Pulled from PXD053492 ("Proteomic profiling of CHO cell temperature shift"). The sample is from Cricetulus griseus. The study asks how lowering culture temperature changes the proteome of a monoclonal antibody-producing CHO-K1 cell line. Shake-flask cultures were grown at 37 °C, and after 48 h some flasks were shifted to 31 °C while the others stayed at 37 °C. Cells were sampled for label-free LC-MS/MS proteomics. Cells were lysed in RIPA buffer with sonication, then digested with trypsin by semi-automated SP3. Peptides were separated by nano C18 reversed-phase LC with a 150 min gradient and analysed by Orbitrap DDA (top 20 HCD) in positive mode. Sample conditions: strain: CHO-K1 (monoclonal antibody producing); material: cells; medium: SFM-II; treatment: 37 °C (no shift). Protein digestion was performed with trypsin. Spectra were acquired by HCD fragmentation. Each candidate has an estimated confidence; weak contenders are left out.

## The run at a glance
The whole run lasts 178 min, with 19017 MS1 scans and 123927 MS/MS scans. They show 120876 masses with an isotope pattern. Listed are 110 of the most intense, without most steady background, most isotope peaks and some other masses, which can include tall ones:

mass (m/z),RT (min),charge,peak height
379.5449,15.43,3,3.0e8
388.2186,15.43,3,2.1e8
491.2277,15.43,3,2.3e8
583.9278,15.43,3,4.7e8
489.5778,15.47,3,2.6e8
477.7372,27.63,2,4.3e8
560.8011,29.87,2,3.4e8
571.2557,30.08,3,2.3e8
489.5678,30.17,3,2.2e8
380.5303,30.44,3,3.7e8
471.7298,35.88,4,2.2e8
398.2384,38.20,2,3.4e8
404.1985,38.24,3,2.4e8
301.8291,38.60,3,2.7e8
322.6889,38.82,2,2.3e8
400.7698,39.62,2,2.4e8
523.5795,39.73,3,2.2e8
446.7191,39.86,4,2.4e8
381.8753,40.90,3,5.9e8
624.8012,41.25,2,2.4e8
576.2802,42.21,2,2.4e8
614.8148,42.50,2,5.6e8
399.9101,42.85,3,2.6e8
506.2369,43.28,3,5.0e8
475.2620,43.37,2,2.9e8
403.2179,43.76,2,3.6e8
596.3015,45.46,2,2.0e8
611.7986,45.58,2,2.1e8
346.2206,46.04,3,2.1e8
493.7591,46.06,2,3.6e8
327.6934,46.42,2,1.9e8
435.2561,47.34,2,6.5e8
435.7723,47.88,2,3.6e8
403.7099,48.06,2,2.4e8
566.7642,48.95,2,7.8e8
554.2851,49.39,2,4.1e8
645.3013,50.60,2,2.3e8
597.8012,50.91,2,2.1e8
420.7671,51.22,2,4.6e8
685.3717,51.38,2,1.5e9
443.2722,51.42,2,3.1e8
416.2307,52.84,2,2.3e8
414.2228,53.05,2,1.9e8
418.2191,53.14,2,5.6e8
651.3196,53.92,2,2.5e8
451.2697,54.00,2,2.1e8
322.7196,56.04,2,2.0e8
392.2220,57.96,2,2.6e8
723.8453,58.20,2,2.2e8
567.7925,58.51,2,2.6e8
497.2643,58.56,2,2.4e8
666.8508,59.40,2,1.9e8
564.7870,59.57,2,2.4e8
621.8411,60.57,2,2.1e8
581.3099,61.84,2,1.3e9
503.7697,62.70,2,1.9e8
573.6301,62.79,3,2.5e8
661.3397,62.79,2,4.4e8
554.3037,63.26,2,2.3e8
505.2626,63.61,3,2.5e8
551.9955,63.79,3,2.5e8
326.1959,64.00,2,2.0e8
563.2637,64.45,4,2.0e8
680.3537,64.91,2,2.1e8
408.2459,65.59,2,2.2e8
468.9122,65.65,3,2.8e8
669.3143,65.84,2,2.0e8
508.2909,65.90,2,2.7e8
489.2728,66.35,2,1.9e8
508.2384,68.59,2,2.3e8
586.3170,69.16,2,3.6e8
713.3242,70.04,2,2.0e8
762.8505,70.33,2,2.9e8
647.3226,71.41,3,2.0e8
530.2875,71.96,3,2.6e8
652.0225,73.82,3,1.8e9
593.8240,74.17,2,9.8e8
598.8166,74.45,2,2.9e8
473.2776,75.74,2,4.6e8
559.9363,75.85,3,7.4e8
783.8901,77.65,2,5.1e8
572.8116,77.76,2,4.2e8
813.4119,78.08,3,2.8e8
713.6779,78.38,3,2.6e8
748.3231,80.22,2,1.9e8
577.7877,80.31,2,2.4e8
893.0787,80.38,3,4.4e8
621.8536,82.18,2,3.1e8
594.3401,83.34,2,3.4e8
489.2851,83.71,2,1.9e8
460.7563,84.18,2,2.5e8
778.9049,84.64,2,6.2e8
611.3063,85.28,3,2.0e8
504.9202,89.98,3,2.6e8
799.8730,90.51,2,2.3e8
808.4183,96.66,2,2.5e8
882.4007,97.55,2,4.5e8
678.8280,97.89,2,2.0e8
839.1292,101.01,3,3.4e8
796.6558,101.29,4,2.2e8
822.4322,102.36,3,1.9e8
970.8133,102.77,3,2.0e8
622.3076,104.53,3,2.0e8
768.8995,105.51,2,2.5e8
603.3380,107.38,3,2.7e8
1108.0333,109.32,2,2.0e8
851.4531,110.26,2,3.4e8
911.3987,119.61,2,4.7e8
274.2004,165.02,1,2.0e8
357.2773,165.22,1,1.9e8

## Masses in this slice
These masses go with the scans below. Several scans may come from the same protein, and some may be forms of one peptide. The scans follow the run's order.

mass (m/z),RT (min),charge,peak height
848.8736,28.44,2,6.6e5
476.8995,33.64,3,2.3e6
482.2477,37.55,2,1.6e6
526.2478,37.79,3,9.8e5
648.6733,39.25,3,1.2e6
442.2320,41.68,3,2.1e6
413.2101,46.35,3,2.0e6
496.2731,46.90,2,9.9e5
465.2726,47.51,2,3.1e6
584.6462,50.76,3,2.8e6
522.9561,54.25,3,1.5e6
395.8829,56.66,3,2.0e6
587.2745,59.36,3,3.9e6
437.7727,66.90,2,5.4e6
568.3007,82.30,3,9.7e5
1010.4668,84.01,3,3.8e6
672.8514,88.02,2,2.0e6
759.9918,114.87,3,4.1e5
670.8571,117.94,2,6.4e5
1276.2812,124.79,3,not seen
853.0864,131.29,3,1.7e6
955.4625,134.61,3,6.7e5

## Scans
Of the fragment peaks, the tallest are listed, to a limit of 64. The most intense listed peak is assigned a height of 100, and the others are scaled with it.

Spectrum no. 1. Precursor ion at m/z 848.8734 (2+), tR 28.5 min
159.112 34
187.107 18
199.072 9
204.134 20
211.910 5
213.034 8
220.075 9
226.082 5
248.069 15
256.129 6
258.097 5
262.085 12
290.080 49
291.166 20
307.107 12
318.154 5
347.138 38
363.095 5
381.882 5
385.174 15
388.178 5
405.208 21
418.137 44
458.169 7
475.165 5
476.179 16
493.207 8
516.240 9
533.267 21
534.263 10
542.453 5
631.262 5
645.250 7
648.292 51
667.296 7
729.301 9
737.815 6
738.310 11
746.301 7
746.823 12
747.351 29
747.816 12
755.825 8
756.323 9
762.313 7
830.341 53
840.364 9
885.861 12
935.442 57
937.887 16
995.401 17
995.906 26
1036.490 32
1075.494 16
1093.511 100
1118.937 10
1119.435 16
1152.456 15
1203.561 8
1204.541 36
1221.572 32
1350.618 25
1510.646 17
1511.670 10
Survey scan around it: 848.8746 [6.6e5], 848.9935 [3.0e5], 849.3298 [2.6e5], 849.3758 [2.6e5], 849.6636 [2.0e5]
Assignment: SVC(cam)EQGTSTVDQNSGK - secure
Ions assigned: y2 at 204.134, y3 at 291.166, y4 at 405.208, y5 at 533.267, y6 at 648.292, y9 at 935.442, y10 at 1036.490, y11 at 1093.511, y12 at 1221.572, y13 at 1350.618, y14 at 1510.646, y14²⁺ at 755.825, b2 at 187.107, b3 at 347.138, b4 at 476.179, b7 at 762.313, y5-NH3 at 516.240, y6-NH3 at 631.262, y11-H2O at 1075.494, y12-H2O at 1203.561, y12-NH3 at 1204.541, y13-NH3²⁺ at 667.296, y14-H2O²⁺ at 746.823, b4-H2O at 458.169, a2 at 159.112, prec-NH3²⁺ at 840.364, internal C(cam)E-CO at 262.085, internal C(cam)E at 290.080, internal C(cam)EQ at 418.137, y14²⁺ iso1 at 756.323

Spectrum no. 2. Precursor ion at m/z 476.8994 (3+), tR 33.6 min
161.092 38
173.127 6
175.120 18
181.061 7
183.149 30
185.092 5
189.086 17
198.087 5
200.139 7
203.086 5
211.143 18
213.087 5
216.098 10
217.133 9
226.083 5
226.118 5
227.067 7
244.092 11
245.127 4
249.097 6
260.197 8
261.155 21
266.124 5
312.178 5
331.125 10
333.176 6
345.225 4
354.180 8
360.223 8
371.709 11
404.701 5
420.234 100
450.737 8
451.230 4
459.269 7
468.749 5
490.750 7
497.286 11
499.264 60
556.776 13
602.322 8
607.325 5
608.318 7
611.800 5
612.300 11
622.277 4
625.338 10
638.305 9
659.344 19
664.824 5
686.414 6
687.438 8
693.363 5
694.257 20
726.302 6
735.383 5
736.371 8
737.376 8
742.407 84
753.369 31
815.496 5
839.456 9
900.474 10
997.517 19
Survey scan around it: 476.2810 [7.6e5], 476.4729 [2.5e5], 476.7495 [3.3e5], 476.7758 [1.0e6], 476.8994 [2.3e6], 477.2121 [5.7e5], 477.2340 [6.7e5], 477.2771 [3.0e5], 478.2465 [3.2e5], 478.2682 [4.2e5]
Assignment: TSQDPFQQHVNK - secure
Ions assigned: y2 at 261.155, y3 at 360.223, y4 at 497.286, y5 at 625.338, y7 at 900.474, y7²⁺ at 450.737, y8 at 997.517, y8²⁺ at 499.264, y9²⁺ at 556.776, b2 at 189.086, y5-NH3 at 608.318, y6-NH3 at 736.371, y8-NH3²⁺ at 490.750, y10-H2O²⁺ at 611.800, a2 at 161.092, internal SQD at 331.125, internal PFQQH at 638.305, internal PFQQHV at 737.376

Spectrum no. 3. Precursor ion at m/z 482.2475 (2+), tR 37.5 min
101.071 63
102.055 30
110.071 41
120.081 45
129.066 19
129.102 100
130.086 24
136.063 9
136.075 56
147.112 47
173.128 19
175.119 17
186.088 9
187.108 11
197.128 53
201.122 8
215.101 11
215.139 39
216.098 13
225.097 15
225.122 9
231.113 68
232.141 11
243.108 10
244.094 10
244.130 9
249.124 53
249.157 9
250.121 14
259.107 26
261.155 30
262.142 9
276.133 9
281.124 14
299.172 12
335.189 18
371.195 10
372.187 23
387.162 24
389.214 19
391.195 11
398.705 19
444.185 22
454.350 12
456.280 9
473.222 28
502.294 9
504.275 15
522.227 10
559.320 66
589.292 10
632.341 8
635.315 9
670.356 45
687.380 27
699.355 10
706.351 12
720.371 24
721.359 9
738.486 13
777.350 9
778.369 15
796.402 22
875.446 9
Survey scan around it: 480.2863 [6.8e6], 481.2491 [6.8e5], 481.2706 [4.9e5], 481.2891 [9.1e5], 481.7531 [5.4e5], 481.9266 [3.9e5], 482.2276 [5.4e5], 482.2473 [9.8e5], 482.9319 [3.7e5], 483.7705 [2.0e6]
Assignment: EFQGLQNK - secure
Ions assigned: y1 at 147.112, y2 at 261.155, y3 at 389.214, y4 at 502.294, y5 at 559.320, y6 at 687.380, y1-H2O at 129.102, y1-NH3 at 130.086, y2-NH3 at 244.130, y3-NH3 at 372.187, y6-NH3 at 670.356, b2-H2O at 259.107, b3-H2O at 387.162, b4-H2O at 444.185, a1 at 102.055, a2 at 249.124, internal QGL at 299.172, immonium Q at 101.071, immonium F at 120.081

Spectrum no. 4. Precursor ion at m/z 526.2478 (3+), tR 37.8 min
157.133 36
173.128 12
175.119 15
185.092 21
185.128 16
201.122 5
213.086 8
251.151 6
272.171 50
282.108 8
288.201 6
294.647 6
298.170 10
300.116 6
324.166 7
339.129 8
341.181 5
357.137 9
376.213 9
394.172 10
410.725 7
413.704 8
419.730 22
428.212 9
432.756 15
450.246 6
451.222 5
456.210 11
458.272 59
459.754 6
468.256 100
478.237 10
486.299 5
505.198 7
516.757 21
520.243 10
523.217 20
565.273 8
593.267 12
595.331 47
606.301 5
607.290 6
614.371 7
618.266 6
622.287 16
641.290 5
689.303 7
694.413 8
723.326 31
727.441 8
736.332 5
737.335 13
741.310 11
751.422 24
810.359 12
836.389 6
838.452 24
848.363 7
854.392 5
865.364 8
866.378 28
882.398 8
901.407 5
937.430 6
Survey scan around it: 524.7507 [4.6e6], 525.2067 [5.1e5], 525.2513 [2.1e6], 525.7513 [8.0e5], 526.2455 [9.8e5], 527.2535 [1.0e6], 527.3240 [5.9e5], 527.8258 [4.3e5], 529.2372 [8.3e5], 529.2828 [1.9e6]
Assignment: GGDLHSSSLTVEC(cam)SK - probable
Ions assigned: y3 at 394.172, y4 at 523.217, y5 at 622.287, y6 at 723.326, b8 at 741.310, b9 at 854.392, y4-H2O at 505.198, b9-H2O at 836.389, b10-H2O at 937.430, prec-H2O³⁺ at 520.243

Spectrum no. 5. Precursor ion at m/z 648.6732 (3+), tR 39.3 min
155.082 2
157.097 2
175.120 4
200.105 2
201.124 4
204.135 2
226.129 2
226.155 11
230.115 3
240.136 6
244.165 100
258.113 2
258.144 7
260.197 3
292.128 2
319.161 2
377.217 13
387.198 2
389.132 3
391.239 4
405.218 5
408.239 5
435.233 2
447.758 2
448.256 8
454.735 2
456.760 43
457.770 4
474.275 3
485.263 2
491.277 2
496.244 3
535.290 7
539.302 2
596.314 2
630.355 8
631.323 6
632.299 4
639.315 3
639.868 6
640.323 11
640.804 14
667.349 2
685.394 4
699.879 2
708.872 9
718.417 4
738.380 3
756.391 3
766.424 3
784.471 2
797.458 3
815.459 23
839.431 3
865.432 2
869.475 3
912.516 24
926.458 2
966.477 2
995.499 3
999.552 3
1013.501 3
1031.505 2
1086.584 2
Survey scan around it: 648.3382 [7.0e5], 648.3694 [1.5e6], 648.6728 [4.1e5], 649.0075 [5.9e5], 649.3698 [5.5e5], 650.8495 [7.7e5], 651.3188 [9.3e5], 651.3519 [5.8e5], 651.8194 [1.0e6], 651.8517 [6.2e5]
Assignment: EKEVQAATSSPPTTQQLK via the M+1 peak - probable
Ions assigned: y2 at 260.197, y6 at 718.417, y7 at 815.459, y7²⁺ at 408.239, y8 at 912.516, y8²⁺ at 456.760, y9 at 999.552, y10 at 1086.584, b2 at 258.144, b7 at 756.391, b10 at 1031.505, y7-H2O at 797.458, y8-H2O²⁺ at 447.758, y8-NH3²⁺ at 448.256, y9-H2O²⁺ at 491.277, y10-NH3²⁺ at 535.290, b2-H2O at 240.136, b5-H2O at 596.314, b6-H2O at 667.349, b7-H2O at 738.380, b8-H2O at 839.431, b9-H2O at 926.458, b10-H2O at 1013.501

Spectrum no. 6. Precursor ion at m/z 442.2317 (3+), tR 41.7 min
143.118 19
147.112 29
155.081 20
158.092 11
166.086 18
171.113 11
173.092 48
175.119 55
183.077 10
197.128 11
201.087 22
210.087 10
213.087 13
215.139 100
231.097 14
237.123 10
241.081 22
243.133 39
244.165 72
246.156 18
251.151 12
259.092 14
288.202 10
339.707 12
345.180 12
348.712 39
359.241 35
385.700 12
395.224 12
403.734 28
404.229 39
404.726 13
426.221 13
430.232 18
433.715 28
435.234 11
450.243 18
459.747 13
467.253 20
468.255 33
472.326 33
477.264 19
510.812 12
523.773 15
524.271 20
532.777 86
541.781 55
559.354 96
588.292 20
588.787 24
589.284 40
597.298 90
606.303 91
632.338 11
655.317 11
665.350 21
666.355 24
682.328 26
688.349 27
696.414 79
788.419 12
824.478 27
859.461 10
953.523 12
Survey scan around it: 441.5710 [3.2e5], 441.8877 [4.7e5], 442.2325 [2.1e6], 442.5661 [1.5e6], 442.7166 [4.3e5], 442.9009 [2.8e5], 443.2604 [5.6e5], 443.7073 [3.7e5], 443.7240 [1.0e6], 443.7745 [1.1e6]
Assignment: LEEEQHSLLAR - secure
Ions assigned: y1 at 175.119, y2 at 246.156, y3 at 359.241, y4 at 472.326, y5 at 559.354, y6 at 696.414, y6²⁺ at 348.712, y7 at 824.478, y8 at 953.523, y8²⁺ at 477.264, y9²⁺ at 541.781, y10²⁺ at 606.303, b2 at 243.133, y1-NH3 at 158.092, y6-H2O²⁺ at 339.707, y7-H2O²⁺ at 403.734, y7-NH3²⁺ at 404.229, y8-H2O²⁺ at 468.255, y9-H2O²⁺ at 532.777, y10-H2O²⁺ at 597.298, a2 at 215.139, internal EE-CO at 231.097, internal EE-H2O at 241.081, internal EE at 259.092

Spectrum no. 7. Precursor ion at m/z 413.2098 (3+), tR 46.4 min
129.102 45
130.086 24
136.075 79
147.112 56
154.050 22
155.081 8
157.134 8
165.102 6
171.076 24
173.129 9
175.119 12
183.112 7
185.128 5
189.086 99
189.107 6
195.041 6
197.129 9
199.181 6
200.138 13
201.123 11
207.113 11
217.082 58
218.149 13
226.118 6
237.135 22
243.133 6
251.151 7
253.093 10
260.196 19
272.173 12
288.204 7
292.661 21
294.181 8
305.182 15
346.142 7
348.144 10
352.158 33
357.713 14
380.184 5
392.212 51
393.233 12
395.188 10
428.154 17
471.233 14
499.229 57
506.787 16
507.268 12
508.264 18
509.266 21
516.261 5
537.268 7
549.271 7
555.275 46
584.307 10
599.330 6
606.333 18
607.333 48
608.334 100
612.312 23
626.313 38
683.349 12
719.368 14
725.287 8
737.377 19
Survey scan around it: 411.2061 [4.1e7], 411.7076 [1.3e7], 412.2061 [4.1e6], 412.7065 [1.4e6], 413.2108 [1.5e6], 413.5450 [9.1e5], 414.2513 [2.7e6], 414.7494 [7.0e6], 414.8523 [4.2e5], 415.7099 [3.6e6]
Assignment: VHDFIAYSSAK - secure
Ions assigned: y1 at 147.112, y2 at 218.149, y3 at 305.182, y4 at 392.212, y5 at 555.275, y6 at 626.313, b2 at 237.135, b3 at 352.158, b4 at 499.229, b5 at 612.312, b6 at 683.349, y1-H2O at 129.102, y1-NH3 at 130.086, y2-H2O at 200.138, y2-NH3 at 201.123, y5-H2O at 537.268, a4 at 471.233, immonium Y at 136.075

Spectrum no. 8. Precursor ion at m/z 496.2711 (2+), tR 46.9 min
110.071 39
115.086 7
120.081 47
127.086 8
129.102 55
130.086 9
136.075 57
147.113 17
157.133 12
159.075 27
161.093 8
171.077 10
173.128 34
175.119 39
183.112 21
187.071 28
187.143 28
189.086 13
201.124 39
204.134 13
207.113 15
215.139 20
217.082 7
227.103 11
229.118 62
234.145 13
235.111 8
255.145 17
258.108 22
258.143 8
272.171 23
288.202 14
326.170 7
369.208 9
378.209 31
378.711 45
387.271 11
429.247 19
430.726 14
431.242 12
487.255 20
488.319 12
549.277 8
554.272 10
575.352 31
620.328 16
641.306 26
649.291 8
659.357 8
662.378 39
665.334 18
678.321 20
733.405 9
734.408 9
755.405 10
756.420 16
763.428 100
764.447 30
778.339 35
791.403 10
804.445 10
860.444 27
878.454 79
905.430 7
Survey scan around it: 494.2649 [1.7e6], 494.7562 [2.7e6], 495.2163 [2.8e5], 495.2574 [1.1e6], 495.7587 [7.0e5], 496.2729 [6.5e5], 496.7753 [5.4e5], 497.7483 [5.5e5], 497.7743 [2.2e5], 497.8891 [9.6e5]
Assignment: IDTSSTVLR - secure
Ions assigned: y1 at 175.119, y2 at 288.202, y3 at 387.271, y4 at 488.319, y5 at 575.352, y6 at 662.378, y7 at 763.428, y8 at 878.454, b2 at 229.118, y8-H2O at 860.444, y8-H2O²⁺ at 430.726, a2 at 201.124

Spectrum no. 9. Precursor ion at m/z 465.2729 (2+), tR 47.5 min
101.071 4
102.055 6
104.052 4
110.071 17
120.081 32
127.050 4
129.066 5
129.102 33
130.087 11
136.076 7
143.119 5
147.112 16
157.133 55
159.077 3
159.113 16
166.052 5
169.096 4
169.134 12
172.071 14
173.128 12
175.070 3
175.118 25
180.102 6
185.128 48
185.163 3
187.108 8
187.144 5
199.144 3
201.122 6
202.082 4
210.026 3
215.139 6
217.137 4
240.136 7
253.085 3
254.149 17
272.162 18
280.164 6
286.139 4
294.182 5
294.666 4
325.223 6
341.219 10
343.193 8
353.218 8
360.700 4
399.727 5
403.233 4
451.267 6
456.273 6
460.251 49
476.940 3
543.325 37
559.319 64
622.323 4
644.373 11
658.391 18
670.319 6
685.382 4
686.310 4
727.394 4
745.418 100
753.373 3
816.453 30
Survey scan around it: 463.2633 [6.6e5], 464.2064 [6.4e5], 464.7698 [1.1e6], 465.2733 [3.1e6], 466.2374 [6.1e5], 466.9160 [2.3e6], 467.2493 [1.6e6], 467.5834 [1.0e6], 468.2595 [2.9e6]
Assignment: LASVVGVER - secure
Ions assigned: y1 at 175.118, y3 at 403.233, y4 at 460.251, y5 at 559.319, y5²⁺ at 280.164, y6 at 658.391, y7 at 745.418, y8 at 816.453, b2 at 185.128, b3 at 272.162, y8-H2O²⁺ at 399.727, b3-H2O at 254.149, b4-H2O at 353.218, a2 at 157.133, prec-H2O²⁺ at 456.273, internal AS at 159.077, internal SV-CO at 159.113, internal SV-H2O at 169.096, internal SV at 187.108, internal VV at 199.144, internal GVE at 286.139, immonium E at 102.055

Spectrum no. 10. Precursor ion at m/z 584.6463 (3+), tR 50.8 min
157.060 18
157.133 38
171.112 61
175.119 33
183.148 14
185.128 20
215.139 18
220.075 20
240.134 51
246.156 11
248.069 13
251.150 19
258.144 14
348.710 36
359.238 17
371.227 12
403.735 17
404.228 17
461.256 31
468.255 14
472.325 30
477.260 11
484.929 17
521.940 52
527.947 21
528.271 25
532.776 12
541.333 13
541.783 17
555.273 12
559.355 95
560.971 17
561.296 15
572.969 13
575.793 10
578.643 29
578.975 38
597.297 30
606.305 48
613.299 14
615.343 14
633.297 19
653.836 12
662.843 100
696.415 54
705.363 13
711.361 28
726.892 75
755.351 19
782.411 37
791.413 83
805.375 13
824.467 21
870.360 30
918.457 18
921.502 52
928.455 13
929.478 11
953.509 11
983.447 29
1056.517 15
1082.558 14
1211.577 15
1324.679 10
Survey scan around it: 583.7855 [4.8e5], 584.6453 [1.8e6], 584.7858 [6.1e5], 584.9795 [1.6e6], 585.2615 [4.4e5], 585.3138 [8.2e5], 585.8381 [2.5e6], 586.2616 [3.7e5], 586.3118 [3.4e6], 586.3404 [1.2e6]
Relative to scan 6, the neutral mass is about 427.24 Da heavier. The peaks in common include that scan's y5, y6, y6²⁺, y7, y8, y8²⁺, y9²⁺ and y10²⁺.
Assignment: AVEKLEEEQHSLLAR - secure
Ions assigned: y1 at 175.119, y2 at 246.156, y3 at 359.238, y4 at 472.325, y5 at 559.355, y6 at 696.415, y6²⁺ at 348.710, y7 at 824.467, y8 at 953.509, y8²⁺ at 477.260, y9 at 1082.558, y9²⁺ at 541.783, y10²⁺ at 606.305, y11 at 1324.679, y11²⁺ at 662.843, y12²⁺ at 726.892, y12³⁺ at 484.929, y13²⁺ at 791.413, y13³⁺ at 527.947, y14³⁺ at 560.971, b2 at 171.112, b5 at 541.333, b8 at 928.455, b9 at 1056.517, b10²⁺ at 597.297, y7-H2O²⁺ at 403.735, y7-NH3²⁺ at 404.228, y8-H2O²⁺ at 468.255, y9-H2O²⁺ at 532.776, y11-H2O²⁺ at 653.836, y13-H2O²⁺ at 782.411, prec-H2O³⁺ at 578.643, prec-NH3³⁺ at 578.975, internal LA-CO at 157.133, internal LA at 185.128, internal EK-H2O at 240.134, internal EK at 258.144, internal EKL at 371.227

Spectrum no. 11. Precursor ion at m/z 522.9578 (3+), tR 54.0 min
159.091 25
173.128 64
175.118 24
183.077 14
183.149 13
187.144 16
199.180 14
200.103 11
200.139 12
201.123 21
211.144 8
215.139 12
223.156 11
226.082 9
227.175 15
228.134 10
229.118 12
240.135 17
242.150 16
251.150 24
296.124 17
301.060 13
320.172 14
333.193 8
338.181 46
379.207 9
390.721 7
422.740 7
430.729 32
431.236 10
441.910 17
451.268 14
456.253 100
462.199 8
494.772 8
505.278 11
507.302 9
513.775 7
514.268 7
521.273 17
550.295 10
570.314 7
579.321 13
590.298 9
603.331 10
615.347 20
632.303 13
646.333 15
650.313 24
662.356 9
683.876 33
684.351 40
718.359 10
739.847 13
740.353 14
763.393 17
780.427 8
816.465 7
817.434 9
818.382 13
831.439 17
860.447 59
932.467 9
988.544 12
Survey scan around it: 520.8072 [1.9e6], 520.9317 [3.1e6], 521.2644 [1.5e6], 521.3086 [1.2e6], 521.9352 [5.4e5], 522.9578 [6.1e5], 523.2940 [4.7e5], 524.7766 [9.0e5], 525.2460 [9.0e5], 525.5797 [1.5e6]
Assignment: SLHLQKPLESTWK - secure
Ions assigned: y2 at 333.193, y4 at 521.273, y5 at 650.313, y6 at 763.393, y7 at 860.447, y7²⁺ at 430.729, y8 at 988.544, y8²⁺ at 494.772, y10²⁺ at 615.347, y11²⁺ at 683.876, y11³⁺ at 456.253, b2 at 201.123, b3 at 338.181, b4 at 451.268, b5 at 579.321, y5-H2O at 632.303, y9-NH3²⁺ at 550.295, b3-H2O at 320.172, a2 at 173.128, internal PL-CO at 183.149, internal PL at 211.144, internal LH-CO at 223.156, internal LQ at 242.150, internal LH at 251.150, internal HLQ at 379.207, internal HLQK at 507.302, immonium W at 159.091

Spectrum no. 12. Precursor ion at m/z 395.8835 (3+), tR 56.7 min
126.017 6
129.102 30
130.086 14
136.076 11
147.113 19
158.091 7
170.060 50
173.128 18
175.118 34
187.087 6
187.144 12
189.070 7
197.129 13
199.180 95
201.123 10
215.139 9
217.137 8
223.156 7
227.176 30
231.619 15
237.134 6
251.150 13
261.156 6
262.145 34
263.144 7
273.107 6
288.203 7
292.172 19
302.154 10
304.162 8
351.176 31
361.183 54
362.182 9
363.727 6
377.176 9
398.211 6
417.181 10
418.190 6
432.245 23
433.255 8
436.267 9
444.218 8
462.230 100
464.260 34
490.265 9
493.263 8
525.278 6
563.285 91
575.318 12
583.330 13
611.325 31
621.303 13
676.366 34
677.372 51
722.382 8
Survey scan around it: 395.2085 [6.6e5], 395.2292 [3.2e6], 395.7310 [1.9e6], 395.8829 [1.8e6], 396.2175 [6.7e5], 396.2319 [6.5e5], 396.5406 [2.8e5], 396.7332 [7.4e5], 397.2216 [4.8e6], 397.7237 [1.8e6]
Assignment: NVHLFITGER - secure
Ions assigned: y1 at 175.118, y2 at 304.162, y3 at 361.183, y4 at 462.230, y4²⁺ at 231.619, y5 at 575.318, y6 at 722.382, b3 at 351.176, b4 at 464.260, b5 at 611.325, y1-NH3 at 158.091, y4-H2O at 444.218, a4 at 436.267, a5 at 583.330

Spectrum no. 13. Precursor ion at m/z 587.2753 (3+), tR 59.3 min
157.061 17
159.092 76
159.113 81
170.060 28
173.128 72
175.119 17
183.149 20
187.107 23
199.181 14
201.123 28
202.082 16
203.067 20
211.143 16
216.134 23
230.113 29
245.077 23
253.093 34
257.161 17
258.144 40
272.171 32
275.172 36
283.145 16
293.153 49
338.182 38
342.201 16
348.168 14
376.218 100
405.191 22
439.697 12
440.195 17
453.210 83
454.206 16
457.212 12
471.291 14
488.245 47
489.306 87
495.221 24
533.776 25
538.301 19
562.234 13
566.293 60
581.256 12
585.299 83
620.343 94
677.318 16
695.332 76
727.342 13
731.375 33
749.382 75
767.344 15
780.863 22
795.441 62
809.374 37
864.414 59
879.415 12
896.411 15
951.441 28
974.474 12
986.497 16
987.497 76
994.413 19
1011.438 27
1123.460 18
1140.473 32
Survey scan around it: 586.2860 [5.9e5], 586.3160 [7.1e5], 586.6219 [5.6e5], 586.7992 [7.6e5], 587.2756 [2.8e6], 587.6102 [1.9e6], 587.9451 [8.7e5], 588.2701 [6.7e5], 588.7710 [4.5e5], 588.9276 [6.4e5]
Assignment: SIHDIENSDEMLTQK - secure
Ions assigned: y2 at 275.172, y3 at 376.218, y4 at 489.306, y5 at 620.343, y6 at 749.382, y7 at 864.414, y8 at 951.441, b2 at 201.123, b3 at 338.182, b4 at 453.210, b5 at 566.293, b6 at 695.332, b6²⁺ at 348.168, b7 at 809.374, b7²⁺ at 405.191, b8 at 896.411, b9 at 1011.438, b10 at 1140.473, y2-H2O at 257.161, y2-NH3 at 258.144, y4-H2O at 471.291, y6-H2O at 731.375, b6-H2O at 677.318, b8-H2O²⁺ at 439.697, b8-NH3²⁺ at 440.195, b9-NH3 at 994.413, b10-NH3 at 1123.460, b10-NH3²⁺ at 562.234, a2 at 173.128, a5 at 538.301, internal NS at 202.082, internal SD at 203.067, internal TQ at 230.113, internal DE at 245.077, internal HD at 253.093, internal HDIE at 495.221

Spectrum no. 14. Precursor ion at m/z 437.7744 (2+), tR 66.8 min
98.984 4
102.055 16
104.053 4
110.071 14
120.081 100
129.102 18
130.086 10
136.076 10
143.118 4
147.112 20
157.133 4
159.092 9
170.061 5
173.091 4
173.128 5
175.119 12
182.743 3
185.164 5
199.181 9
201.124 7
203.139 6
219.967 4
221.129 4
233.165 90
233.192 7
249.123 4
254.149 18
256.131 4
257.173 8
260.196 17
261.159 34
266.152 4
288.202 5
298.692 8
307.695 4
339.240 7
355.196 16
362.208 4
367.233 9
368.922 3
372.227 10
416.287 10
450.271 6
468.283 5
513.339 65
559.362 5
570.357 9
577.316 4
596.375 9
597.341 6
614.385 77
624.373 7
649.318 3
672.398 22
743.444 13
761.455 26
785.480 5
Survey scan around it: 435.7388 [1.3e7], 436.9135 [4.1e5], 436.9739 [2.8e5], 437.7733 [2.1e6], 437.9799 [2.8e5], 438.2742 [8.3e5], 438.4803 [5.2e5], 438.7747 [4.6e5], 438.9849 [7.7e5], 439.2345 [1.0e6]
Assignment: LFTPGVIK - secure
Ions assigned: y1 at 147.112, y2 at 260.196, y4 at 416.287, y5 at 513.339, y5²⁺ at 257.173, y6 at 614.385, y6²⁺ at 307.695, y7 at 761.455, b2 at 261.159, b3 at 362.208, y1-H2O at 129.102, y1-NH3 at 130.086, y6-H2O at 596.375, y6-H2O²⁺ at 298.692, y7-H2O at 743.444, y7-H2O²⁺ at 372.227, b6-H2O at 597.341, a2 at 233.165, internal FT-CO at 221.129, internal FT at 249.123, internal PGV at 254.149, internal TPG at 256.131, internal TPGV at 355.196, internal PGVI at 367.233, immonium F at 120.081

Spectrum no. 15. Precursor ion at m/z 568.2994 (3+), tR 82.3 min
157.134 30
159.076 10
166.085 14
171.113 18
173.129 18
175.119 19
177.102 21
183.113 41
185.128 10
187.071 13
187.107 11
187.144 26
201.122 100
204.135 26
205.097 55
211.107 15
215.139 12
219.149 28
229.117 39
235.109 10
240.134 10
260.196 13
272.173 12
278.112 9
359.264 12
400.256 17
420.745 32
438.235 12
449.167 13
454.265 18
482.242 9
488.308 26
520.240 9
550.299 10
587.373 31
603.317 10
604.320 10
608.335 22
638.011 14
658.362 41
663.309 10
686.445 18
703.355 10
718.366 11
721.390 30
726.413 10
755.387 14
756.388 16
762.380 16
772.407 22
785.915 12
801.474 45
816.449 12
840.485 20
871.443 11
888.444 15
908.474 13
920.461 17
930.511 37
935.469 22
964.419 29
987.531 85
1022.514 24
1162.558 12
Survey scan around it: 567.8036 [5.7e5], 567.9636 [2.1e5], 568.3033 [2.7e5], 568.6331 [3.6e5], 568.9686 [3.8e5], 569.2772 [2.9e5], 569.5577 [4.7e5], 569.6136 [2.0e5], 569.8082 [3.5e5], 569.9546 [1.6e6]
Assignment: ALLKDPFYM(ox)GLYQK - probable
Ions assigned: y3 at 438.235, y5 at 608.335, y6 at 755.387, y9 at 1162.558, y11²⁺ at 703.355, b2 at 185.128, y3-NH3²⁺ at 211.107, b8-H2O at 930.511, a2 at 157.134
Probably mixed in: FGEDVVEVIK, 2+, precursor 567.80. Ions: b2 at 205.097, y2 at 260.196, y3 at 359.264, b4 at 449.167, y4 at 488.308, y5 at 587.373, y6 at 686.445, y7 at 801.474, y9 at 987.531

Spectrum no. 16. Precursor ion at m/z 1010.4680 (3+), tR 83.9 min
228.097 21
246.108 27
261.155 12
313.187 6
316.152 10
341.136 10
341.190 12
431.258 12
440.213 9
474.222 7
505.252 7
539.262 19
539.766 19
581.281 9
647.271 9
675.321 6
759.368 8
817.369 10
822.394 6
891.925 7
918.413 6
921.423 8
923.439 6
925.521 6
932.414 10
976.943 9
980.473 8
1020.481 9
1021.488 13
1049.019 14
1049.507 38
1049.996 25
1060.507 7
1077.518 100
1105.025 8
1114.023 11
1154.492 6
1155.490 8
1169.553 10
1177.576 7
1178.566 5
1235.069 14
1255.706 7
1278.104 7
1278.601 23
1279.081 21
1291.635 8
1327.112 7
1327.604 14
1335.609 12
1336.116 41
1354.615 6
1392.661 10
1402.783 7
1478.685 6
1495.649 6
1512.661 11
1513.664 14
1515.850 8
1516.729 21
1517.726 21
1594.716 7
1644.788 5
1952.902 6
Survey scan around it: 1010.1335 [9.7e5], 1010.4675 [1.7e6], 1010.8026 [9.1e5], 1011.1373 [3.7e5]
Assignment: SASIDSNQEPFAHGAPEN(deam)VPGTFEDAVNK - uncertain
Ions assigned: y2 at 261.155, y4 at 431.258, y6 at 675.321, y7 at 822.394, y8 at 923.439, y9 at 980.473, y10 at 1077.518, y10²⁺ at 539.262, y12 at 1291.635, y14 at 1517.726, y14²⁺ at 759.368, y17²⁺ at 891.925, y20²⁺ at 1049.507, y21²⁺ at 1114.023, y23²⁺ at 1235.069, y24²⁺ at 1278.601, y25²⁺ at 1336.116, y26²⁺ at 1392.661, b3 at 246.108, b5 at 474.222, b9 at 932.414, b15 at 1512.661, b19²⁺ at 976.943, b26²⁺ at 1335.609, y10-NH3 at 1060.507, y21-H2O²⁺ at 1105.025, y22-NH3²⁺ at 1169.553, y25-H2O²⁺ at 1327.112, y25-NH3²⁺ at 1327.604, b3-H2O at 228.097, b15-NH3 at 1495.649, b18-H2O²⁺ at 918.413, internal SID at 316.152, internal PGTFED at 647.271, y10²⁺ iso1 at 539.766, b15 iso1 at 1513.664

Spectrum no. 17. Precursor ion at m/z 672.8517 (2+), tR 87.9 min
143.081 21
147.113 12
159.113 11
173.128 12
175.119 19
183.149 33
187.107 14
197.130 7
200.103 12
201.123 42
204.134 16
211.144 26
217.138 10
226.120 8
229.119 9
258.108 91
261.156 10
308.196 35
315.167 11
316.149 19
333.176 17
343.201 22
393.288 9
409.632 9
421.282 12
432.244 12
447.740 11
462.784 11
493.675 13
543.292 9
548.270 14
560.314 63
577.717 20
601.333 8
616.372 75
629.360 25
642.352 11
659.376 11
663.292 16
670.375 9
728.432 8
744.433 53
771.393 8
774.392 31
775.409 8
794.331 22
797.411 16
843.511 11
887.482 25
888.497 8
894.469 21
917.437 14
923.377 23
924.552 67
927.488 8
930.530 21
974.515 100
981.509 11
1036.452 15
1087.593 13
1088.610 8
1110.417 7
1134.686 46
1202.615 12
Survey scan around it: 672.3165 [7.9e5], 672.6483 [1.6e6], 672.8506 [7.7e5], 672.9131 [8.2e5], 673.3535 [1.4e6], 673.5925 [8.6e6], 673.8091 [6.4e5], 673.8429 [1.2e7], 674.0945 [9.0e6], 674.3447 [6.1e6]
Assignment: AADISLDNLVEGK - secure
Ions assigned: y1 at 147.113, y2 at 204.134, y3 at 333.176, y4 at 432.244, y6 at 659.376, y7 at 774.392, y8 at 887.482, y9 at 974.515, y10 at 1087.593, y11 at 1202.615, b2 at 143.081, b3 at 258.108, y2-NH3 at 187.107, y3-H2O at 315.167, y3-NH3 at 316.149
Probably mixed in: LPPIPVVPVSAQK, 2+, precursor 672.91. Ions: b2 at 211.144, b3 at 308.196, b4 at 421.282, y6 at 629.360, y7 at 728.432, y9 at 924.552, y11 at 1134.686

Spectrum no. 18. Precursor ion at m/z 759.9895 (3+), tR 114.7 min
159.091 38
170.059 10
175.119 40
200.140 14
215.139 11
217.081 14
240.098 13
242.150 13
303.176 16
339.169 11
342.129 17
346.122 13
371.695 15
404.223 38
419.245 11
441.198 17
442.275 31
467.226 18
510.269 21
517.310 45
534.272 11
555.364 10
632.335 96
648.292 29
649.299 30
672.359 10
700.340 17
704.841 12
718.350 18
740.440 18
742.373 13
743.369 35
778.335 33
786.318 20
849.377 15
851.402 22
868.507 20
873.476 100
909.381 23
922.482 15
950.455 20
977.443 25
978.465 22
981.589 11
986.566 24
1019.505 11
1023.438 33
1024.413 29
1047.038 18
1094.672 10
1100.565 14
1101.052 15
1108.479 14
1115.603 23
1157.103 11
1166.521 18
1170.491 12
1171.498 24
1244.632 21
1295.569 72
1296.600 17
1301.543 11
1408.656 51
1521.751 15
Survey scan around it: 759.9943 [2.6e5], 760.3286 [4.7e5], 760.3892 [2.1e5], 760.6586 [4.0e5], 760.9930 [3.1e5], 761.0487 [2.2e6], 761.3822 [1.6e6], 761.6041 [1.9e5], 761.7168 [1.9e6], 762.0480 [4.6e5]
Assignment: KMEDLTMQMFNMEDDMLR - secure
Ions assigned: y1 at 175.119, y3 at 419.245, y4 at 534.272, y5 at 649.299, y6 at 778.335, y7 at 909.381, y8 at 1023.438, y9 at 1170.491, y10 at 1301.543, b6 at 718.350, b7 at 849.377, b8 at 977.443, b9 at 1108.479, b6-H2O at 700.340

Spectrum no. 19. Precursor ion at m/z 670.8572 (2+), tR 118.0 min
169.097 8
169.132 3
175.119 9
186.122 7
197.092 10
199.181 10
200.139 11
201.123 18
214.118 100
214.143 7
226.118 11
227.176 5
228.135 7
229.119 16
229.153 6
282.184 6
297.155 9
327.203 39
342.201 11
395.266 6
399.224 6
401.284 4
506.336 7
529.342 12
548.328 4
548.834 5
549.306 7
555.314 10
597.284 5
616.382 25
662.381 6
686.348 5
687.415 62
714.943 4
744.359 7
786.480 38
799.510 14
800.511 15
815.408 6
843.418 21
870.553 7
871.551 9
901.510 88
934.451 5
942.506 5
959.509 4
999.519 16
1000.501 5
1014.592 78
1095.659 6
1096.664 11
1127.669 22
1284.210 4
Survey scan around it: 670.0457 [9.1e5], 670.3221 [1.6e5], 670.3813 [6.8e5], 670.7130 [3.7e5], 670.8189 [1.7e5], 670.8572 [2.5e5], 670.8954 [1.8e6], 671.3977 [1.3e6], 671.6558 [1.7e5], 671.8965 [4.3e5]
Assignment: DLLGVVFYGTEK - probable
Ions assigned: y5 at 597.284, y6 at 744.359, y7 at 843.418, y8 at 942.506, y9 at 999.519, b2 at 229.119, b3 at 342.201, b4 at 399.224, a2 at 201.123
Probably mixed in: SPPSVFAQVPQAPPVLVFK, 3+, precursor 670.05. Ions: y4 at 506.336, b7 at 686.348, y7 at 799.510, y10 at 1095.659

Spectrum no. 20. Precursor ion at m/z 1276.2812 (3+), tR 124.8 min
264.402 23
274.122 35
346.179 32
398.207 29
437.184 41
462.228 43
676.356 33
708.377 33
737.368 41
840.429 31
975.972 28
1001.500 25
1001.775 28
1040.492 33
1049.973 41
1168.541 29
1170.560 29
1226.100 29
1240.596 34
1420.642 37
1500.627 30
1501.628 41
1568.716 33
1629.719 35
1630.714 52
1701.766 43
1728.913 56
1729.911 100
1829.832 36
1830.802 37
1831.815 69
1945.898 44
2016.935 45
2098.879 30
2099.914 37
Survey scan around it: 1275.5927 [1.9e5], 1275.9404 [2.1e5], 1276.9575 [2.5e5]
Assignment: AMASINERPIIFALSNPTAQAEC(cam)TAEEAYTLTEGR via the M+1 peak - uncertain; else AMASIN(deam)ERPIIFALSNPTAQAEC(cam)TAEEAYTLTEGR - outside chance
Ions assigned (best match): y4 at 462.228, y6 at 676.356, y10 at 1168.541, y14 at 1629.719, b3 at 274.122, b16 at 1728.913, y14 iso1 at 1630.714, b16 iso1 at 1729.911

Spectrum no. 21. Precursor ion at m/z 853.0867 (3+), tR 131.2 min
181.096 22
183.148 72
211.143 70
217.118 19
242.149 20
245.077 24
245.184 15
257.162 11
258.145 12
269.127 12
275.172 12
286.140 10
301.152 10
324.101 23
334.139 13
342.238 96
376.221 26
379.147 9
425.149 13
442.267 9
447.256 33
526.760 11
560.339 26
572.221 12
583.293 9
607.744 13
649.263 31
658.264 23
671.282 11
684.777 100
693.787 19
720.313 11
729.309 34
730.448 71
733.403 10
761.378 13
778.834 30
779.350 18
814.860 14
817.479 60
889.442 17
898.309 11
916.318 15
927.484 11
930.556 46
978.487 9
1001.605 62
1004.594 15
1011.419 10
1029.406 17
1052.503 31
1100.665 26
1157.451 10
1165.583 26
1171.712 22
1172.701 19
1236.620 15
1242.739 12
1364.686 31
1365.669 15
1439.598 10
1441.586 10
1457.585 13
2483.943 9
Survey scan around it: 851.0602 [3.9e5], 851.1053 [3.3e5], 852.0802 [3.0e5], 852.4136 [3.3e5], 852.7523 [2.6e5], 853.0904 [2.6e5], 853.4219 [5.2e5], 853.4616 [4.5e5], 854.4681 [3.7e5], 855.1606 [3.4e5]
Assignment: YC(cam)TFNDDIQGTAAVALSGLLATQK - secure
Ions assigned: y2 at 275.172, y3 at 376.221, y4 at 447.256, y5 at 560.339, y7 at 730.448, y8 at 817.479, y9 at 930.556, y10 at 1001.605, y11 at 1100.665, y12 at 1171.712, y13 at 1242.739, b2 at 324.101, b3 at 425.149, b4 at 572.221, b7 at 916.318, b8 at 1029.406, b9 at 1157.451, b13 at 1457.585, y2-H2O at 257.162, y2-NH3 at 258.145, y19-H2O²⁺ at 927.484, b7-H2O at 898.309, b13-H2O at 1439.598, internal AAV at 242.149, internal ATQ at 301.152

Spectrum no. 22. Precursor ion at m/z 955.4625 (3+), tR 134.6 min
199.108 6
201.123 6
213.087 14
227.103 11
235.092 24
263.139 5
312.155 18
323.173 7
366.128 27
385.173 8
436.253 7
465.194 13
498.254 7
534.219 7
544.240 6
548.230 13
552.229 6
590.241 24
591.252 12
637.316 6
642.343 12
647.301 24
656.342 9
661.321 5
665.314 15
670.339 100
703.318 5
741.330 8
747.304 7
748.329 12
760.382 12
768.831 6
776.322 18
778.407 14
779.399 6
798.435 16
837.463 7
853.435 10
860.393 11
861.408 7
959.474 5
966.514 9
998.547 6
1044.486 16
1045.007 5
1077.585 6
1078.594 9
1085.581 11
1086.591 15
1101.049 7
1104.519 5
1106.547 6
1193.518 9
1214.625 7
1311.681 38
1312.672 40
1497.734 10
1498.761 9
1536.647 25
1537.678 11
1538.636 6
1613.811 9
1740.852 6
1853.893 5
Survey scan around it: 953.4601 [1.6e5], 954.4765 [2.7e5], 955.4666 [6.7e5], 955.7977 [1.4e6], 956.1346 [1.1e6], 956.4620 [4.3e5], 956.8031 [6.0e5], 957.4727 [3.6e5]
Assignment: SDYVSLLPDVYDWPESSLKPPQISE - secure
Ions assigned: y2 at 235.092, y6 at 670.339, y7 at 798.435, y9 at 998.547, y10 at 1085.581, y11 at 1214.625, y12 at 1311.681, y12²⁺ at 656.342, b3 at 366.128, b4 at 465.194, b5 at 552.229, b6 at 665.314, b5-H2O at 534.219, b6-H2O at 647.301, b7-H2O at 760.382, a6 at 637.316, internal PE-CO at 199.108, internal SL at 201.123, internal PD at 213.087, internal PE at 227.103, internal YV at 263.139, internal PDV at 312.155, internal PPQ at 323.173, internal PPQI at 436.253, internal PDVYD at 590.241, internal PESSLK at 642.343, internal PDVYDW at 776.322

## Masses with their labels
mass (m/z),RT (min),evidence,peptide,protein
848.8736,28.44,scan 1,SVC(cam)EQGTSTVDQNSGK,Tp53bp1
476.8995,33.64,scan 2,TSQDPFQQHVNK,Utp25
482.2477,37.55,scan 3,EFQGLQNK,Ikbip
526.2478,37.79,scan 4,GGDLHSSSLTVEC(cam)SK,Tp53bp1
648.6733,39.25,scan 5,EKEVQAATSSPPTTQQLK via the M+1 peak,Utp25
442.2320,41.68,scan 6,LEEEQHSLLAR,Ikbip
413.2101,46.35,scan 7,VHDFIAYSSAK,Ikbip
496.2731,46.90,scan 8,IDTSSTVLR,Tp53bp1
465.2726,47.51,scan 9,LASVVGVER,Utp25
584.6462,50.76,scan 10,AVEKLEEEQHSLLAR,Ikbip
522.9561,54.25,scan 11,SLHLQKPLESTWK,Utp25
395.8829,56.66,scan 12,NVHLFITGER,Utp25
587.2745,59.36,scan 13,SIHDIENSDEMLTQK,Ikbip
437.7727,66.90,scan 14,LFTPGVIK,Me2
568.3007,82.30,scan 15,ALLKDPFYM(ox)GLYQK,Me2
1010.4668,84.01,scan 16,SASIDSNQEPFAHGAPEN(deam)VPGTFEDAVNK (uncertain),"Me2, if the peptide is right"
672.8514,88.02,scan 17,AADISLDNLVEGK,Tp53bp1
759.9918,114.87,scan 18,KMEDLTMQMFNMEDDMLR,Ikbip
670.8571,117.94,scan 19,DLLGVVFYGTEK,Xrcc6
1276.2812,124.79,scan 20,AMASINERPIIFALSNPTAQAEC(cam)TAEEAYTLTEGR via the M+1 peak (only a guess),"Me2, if the peptide is right"
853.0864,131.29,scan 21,YC(cam)TFNDDIQGTAAVALSGLLATQK,Me2
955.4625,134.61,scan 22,SDYVSLLPDVYDWPESSLKPPQISE,Me2

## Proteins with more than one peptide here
- Scans 1, 4, 8 and 17: 4 peptides of TP53-binding protein 1 (Tp53bp1, A0A9J7G6Z8). These scans cover residues 481-495, 1182-1197, 1454-1462 and 1618-1630 of its 1979 residues.
- Scans 2, 5, 9, 11 and 12: 5 peptides of U3 small nucleolar RNA-associated protein 25 homolog (Utp25, A0A8C2QLE2). These scans cover residues 183-194, 198-215, 244-256, 727-735 and 745-754 of its 754 residues.
- Scans 3, 6, 7, 10, 13 and 18: 6 peptides of IKBKB interacting protein (Ikbip, G3I2N0). These scans cover residues 82-89, 127-141, 234-248, 293-310 and 345-355 of its 373 residues.
- Scans 14, 15, 21 and 22: 4 peptides of Malic enzyme (Me2, A0A9J7FCB0). These scans cover residues 293-306, 355-378, 480-487 and 642-666 of its 666 residues. Scans 16 and 20 may belong here too.